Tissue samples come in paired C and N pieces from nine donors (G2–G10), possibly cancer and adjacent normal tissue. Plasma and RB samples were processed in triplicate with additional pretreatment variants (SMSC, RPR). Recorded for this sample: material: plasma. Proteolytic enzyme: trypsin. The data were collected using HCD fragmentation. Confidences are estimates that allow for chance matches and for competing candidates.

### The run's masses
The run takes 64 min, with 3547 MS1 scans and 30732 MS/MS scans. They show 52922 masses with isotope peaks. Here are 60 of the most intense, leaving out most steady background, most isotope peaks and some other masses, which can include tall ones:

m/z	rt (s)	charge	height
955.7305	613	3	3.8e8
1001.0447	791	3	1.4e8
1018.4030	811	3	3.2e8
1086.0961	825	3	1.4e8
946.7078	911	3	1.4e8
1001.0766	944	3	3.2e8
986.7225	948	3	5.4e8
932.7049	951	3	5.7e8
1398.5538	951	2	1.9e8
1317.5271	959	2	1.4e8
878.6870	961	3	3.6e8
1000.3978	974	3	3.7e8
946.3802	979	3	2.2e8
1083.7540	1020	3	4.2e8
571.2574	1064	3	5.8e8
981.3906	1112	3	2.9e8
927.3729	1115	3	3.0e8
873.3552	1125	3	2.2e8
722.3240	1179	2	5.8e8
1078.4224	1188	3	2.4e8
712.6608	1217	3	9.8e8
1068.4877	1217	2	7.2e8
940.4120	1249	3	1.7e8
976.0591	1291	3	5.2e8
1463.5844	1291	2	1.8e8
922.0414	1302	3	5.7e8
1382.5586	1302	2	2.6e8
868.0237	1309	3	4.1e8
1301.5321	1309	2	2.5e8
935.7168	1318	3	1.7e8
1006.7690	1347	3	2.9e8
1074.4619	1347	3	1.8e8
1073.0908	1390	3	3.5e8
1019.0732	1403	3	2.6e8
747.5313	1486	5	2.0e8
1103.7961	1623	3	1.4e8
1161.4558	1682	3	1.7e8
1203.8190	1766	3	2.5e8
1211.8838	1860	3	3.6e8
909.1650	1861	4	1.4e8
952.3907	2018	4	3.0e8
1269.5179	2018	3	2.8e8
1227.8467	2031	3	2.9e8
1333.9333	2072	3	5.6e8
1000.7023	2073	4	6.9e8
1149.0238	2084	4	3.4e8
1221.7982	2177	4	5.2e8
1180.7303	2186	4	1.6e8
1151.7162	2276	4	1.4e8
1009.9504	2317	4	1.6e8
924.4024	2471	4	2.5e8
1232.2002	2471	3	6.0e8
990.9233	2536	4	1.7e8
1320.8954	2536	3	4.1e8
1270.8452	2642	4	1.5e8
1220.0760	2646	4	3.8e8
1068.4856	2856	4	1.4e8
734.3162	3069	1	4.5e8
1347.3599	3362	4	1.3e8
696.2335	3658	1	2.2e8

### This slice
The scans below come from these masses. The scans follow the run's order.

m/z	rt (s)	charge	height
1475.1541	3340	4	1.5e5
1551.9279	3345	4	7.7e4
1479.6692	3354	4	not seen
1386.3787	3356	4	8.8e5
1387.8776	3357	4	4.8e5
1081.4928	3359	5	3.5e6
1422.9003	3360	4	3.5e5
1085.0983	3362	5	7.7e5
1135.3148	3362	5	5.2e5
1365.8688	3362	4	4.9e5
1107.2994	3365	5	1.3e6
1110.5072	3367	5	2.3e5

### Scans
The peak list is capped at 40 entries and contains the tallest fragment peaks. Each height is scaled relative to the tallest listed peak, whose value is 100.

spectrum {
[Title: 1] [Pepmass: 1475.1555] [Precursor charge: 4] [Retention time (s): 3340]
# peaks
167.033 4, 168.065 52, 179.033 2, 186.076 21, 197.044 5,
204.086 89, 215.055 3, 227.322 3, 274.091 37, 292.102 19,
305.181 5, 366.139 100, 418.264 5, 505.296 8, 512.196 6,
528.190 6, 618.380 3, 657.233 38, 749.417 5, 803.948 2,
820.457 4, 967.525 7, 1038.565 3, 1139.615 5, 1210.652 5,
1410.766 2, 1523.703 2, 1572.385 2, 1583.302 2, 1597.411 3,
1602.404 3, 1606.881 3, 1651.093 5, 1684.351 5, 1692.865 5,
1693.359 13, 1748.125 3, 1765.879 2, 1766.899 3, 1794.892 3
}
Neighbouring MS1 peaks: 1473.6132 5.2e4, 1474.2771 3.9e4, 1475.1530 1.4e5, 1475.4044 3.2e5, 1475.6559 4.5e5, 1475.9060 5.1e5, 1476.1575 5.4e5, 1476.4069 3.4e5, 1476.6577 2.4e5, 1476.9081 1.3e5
Best candidate: QLAHQSN(HexNAc5Hex6Fuc1NeuAc2)STNIFFSPVSIATAFAMLSLGTK (90%)
Assignments: HexNAc-2H2O oxonium 168.065, HexNAc-H2O oxonium 186.076, HexNAc oxonium 204.086, NeuAc-H2O oxonium 274.091, NeuAc oxonium 292.102, y3 305.181, HexHexNAc oxonium 366.139, y4 418.264, y5 505.296, HexHexNAcFuc oxonium 512.196, Hex2HexNAc oxonium 528.190, y6 618.380, HexHexNAcNeuAc oxonium 657.233, y7 749.417, y16(2+) 803.948, y8 820.457, y9 967.525, y10 1038.565, y11 1139.615, y12 1210.652, y14 1410.766, y16 1606.881, Y1(2+) 1692.865, Y1(2+) isotope 1693.359, Y1+Fuc(2+) 1765.879

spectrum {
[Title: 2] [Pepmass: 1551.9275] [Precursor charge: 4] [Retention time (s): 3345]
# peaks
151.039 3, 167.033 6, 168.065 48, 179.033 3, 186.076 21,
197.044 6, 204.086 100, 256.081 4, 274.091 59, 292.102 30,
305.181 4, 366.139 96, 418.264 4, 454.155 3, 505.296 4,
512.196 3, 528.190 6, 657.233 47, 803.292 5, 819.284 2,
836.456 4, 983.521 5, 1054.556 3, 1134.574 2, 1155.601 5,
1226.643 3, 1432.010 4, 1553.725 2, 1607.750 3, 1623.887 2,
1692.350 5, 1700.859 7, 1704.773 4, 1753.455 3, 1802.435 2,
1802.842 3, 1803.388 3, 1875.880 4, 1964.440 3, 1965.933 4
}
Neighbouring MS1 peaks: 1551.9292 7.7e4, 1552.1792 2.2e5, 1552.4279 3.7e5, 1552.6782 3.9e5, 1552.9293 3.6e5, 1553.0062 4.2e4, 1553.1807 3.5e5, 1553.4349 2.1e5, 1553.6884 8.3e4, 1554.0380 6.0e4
Best candidate: QLAHQSN(HexNAc5Hex6Fuc1NeuAc3)STNIFFSPVSIATAFAM(ox)LSLGTK (90%)
Assignments: HexNAc-2H2O oxonium 168.065, HexNAc-H2O oxonium 186.076, HexNAc oxonium 204.086, NeuAc-H2O oxonium 274.091, NeuAc oxonium 292.102, y3 305.181, HexHexNAc oxonium 366.139, y4 418.264, y5 505.296, HexHexNAcFuc oxonium 512.196, Hex2HexNAc oxonium 528.190, HexHexNAcNeuAc oxonium 657.233, y8 836.456, y9 983.521, y10 1054.556, y11 1155.601, y12 1226.643, Y1(2+) 1700.859, Y4(2+) 1964.440

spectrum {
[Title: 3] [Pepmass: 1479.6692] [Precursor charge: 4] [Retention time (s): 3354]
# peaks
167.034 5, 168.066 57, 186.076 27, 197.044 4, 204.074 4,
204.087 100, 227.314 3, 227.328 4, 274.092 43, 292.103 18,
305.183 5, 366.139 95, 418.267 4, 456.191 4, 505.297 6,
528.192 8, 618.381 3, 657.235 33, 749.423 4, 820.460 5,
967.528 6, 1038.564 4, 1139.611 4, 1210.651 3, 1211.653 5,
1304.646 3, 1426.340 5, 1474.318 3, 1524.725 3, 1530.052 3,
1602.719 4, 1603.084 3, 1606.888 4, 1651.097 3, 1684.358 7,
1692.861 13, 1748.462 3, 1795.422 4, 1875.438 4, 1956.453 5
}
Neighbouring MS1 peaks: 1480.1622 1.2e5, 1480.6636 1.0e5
Best candidate: QLAHQSNSTNIFFSPVSIATAFAMLSLGTK carrying about 2733 Da of N-glycan of unsettled composition, taking the precursor as the M+1 isotope peak (90%)
Assignments: HexNAc-2H2O oxonium 168.066, HexNAc-H2O oxonium 186.076, HexNAc oxonium 204.087, NeuAc-H2O oxonium 274.092, NeuAc oxonium 292.103, y3 305.183, HexHexNAc oxonium 366.139, y4 418.267, y5 505.297, Hex2HexNAc oxonium 528.192, y6 618.381, HexHexNAcNeuAc oxonium 657.235, y7 749.423, y8 820.460, y9 967.528, y10 1038.564, y11 1139.611, y12 1210.651, y12 isotope 1211.653, Y4(3+) 1304.646, y16 1606.888, Y1(2+) 1692.861, Y3(2+) 1875.438, Y4(2+) 1956.453

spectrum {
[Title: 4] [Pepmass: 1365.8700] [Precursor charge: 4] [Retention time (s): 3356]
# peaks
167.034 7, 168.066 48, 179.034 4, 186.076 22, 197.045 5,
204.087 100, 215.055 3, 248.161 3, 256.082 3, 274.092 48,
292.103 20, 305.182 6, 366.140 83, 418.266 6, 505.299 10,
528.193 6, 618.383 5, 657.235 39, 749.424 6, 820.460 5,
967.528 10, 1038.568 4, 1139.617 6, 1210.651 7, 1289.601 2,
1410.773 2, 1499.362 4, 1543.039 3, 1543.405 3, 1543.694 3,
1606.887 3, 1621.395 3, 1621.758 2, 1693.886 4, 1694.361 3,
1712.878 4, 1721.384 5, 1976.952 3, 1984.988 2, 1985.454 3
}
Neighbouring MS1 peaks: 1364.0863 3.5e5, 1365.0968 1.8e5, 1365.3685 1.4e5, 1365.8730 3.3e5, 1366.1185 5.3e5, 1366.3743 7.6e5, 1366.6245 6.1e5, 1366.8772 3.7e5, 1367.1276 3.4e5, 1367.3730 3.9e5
Best candidate: no reliable match

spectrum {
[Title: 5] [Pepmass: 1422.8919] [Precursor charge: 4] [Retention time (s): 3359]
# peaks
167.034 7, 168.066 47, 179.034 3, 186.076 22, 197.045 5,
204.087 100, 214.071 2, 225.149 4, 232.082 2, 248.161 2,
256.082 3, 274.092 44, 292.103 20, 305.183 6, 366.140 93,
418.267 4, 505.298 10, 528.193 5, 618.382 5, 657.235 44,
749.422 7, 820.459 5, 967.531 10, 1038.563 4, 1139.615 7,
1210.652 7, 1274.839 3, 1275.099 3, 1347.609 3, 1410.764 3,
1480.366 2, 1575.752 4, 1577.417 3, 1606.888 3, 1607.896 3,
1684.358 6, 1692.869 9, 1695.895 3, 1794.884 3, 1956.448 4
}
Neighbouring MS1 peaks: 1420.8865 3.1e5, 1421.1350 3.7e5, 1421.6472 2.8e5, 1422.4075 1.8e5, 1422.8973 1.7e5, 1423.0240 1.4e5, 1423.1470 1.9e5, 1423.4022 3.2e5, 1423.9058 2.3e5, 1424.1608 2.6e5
Best candidate: QLAHQSNSTNIFFSPVSIATAFAMLSLGTK with an N-glycan of about 2507 Da, composition not settled (90%)
Assignments: HexNAc-2H2O oxonium 168.066, HexNAc-H2O oxonium 186.076, HexNAc oxonium 204.087, y2 248.161, NeuAc-H2O oxonium 274.092, NeuAc oxonium 292.103, y3 305.183, HexHexNAc oxonium 366.140, y4 418.267, y5 505.298, Hex2HexNAc oxonium 528.193, y6 618.382, HexHexNAcNeuAc oxonium 657.235, y7 749.422, y8 820.459, y9 967.531, y10 1038.563, y11 1139.615, y12 1210.652, y14 1410.764, b14 1575.752, y16 1606.888, y16 isotope 1607.896, Y1(2+) 1692.869, Y4(2+) 1956.448

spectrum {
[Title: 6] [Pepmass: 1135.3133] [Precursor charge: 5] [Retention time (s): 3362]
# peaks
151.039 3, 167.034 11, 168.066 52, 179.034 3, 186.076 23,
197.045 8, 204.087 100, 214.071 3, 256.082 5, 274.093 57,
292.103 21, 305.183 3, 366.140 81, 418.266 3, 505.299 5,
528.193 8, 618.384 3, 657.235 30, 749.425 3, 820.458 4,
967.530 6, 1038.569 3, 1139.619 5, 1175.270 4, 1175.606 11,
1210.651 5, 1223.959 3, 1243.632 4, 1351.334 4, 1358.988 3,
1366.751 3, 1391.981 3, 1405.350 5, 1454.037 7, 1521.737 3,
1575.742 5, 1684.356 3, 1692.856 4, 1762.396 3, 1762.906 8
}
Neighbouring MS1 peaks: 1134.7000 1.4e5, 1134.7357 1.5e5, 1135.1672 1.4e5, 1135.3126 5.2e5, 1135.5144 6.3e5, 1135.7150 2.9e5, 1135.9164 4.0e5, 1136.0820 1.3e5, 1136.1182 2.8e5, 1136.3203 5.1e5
Best candidate: no confident match

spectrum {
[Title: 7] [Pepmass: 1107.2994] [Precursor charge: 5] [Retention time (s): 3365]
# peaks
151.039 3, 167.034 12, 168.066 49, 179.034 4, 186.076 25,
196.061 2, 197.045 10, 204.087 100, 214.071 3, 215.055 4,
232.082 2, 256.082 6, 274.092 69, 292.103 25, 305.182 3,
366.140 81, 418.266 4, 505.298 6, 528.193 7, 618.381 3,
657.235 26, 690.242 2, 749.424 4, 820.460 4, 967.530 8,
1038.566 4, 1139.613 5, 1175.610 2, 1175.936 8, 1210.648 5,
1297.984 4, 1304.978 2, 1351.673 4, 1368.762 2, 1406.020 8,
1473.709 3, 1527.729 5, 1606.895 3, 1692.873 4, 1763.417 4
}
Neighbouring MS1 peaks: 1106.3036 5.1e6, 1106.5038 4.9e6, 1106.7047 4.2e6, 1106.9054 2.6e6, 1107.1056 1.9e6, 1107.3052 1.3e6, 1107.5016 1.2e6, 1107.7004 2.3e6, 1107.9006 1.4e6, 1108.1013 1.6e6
Best candidate: unassigned

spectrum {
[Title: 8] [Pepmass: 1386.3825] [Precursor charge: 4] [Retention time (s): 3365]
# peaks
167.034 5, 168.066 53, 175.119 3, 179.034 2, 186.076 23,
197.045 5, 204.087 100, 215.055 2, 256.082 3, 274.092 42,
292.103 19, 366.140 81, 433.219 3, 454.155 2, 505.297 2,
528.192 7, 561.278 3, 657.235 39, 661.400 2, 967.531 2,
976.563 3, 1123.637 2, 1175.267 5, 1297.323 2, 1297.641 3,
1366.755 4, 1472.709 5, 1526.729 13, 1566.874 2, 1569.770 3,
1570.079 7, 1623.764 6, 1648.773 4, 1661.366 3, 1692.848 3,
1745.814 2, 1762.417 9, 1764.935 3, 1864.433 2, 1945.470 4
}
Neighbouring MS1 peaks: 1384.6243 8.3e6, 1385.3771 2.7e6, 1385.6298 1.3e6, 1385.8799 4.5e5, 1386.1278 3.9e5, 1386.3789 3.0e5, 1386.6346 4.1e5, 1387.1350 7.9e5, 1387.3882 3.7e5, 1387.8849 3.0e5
Best candidate: unknown

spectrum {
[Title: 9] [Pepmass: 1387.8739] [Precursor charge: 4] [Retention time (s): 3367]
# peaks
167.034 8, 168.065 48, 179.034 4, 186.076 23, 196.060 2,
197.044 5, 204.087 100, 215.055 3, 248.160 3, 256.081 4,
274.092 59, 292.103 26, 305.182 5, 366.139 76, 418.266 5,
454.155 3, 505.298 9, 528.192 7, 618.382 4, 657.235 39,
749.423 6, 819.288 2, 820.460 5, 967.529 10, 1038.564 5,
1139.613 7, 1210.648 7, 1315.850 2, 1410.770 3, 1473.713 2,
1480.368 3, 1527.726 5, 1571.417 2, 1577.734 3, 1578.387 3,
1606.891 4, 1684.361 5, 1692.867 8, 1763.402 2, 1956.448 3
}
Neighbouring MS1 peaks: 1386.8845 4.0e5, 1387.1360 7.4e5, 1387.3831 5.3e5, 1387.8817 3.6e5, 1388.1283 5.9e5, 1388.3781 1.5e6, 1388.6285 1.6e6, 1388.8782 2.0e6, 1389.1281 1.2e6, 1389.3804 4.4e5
Best candidate: QLAHQSNSTNIFFSPVSIATAFAMLSLGTK plus an N-glycan near 2367 Da; its composition is open (90%)
Assignments: HexNAc-2H2O oxonium 168.065, HexNAc-H2O oxonium 186.076, HexNAc oxonium 204.087, y2 248.160, NeuAc-H2O oxonium 274.092, NeuAc oxonium 292.103, y3 305.182, HexHexNAc oxonium 366.139, y4 418.266, y5 505.298, Hex2HexNAc oxonium 528.192, y6 618.382, HexHexNAcNeuAc oxonium 657.235, y7 749.423, y8 820.460, y9 967.529, y10 1038.564, y11 1139.613, y12 1210.648, y14 1410.770, y16 1606.891, Y1(2+) 1692.867, Y4(2+) 1956.448

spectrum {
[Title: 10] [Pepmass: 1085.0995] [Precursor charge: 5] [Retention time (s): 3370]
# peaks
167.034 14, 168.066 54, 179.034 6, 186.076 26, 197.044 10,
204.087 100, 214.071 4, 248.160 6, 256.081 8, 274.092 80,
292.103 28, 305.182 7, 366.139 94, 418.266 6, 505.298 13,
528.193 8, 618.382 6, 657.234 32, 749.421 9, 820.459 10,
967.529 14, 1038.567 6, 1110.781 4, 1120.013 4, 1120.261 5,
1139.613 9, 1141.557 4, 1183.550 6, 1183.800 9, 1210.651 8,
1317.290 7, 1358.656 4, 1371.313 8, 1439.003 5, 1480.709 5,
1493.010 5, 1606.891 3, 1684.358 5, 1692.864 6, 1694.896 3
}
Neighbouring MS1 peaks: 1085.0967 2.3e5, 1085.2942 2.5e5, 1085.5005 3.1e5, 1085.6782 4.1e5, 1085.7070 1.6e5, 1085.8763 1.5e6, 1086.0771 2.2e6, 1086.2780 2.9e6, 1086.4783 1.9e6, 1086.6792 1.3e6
Best candidate: QLAHQSNSTNIFFSPVSIATAFAMLSLGTK, glycosylated (about 2239 Da of glycan, composition uncertain), taking the precursor as the M+1 isotope peak (90%)
Assignments: HexNAc-2H2O oxonium 168.066, HexNAc-H2O oxonium 186.076, HexNAc oxonium 204.087, y2 248.160, y3 305.182, HexHexNAc oxonium 366.139, y4 418.266, y5 505.298, Hex2HexNAc oxonium 528.193, y6 618.382, y7 749.421, y8 820.459, y9 967.529, y10 1038.567, y11 1139.613, y12 1210.651, Y5(3+) 1358.656, y16 1606.891, Y1(2+) 1692.864

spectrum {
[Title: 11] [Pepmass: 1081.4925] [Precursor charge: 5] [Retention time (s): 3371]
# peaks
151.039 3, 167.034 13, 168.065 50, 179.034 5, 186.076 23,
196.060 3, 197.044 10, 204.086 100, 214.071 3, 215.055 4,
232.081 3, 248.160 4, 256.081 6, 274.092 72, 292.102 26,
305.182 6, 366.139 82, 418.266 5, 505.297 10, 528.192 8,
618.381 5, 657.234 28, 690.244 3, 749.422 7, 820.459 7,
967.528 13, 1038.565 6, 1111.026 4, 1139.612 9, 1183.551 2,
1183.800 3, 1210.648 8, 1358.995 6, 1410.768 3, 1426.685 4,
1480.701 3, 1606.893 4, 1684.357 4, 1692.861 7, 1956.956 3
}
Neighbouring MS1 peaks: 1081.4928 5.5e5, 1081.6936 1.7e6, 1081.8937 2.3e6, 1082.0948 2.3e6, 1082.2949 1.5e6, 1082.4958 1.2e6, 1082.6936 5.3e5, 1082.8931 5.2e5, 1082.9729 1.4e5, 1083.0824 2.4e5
Best candidate: unidentified

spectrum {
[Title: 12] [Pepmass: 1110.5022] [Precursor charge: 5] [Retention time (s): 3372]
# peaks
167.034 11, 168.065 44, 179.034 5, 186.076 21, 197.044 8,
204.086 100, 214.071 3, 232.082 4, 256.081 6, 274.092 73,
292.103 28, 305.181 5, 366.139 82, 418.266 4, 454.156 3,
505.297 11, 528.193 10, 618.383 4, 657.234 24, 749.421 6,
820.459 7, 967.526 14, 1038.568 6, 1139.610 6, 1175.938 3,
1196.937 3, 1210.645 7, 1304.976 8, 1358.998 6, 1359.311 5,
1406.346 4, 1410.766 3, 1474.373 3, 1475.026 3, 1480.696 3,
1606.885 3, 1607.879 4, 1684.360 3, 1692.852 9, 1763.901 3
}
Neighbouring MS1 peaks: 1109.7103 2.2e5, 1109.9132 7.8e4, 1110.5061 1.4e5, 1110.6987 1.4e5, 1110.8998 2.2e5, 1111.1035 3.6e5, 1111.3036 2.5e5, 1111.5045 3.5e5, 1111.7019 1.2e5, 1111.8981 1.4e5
Best candidate: unassigned

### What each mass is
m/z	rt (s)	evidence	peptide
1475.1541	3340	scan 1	QLAHQSN(HexNAc5Hex6Fuc1NeuAc2)STNIFFSPVSIATAFAMLSLGTK
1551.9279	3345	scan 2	QLAHQSN(HexNAc5Hex6Fuc1NeuAc3)STNIFFSPVSIATAFAM(ox)LSLGTK
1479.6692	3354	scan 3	QLAHQSNSTNIFFSPVSIATAFAMLSLGTK carrying about 2733 Da of N-glycan of unsettled composition, taking the precursor as the M+1 isotope peak
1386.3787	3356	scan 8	no label
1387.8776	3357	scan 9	QLAHQSNSTNIFFSPVSIATAFAMLSLGTK with an N-glycan of about 2367 Da, composition not settled
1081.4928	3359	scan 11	no label
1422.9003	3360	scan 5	QLAHQSNSTNIFFSPVSIATAFAMLSLGTK, glycosylated (about 2507 Da of glycan, composition uncertain)
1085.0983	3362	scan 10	QLAHQSNSTNIFFSPVSIATAFAMLSLGTK carrying about 2239 Da of N-glycan of unsettled composition, taking the precursor as the M+1 isotope peak
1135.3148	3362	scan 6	no label
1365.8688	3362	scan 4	no label
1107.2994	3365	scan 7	no label
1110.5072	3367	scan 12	no label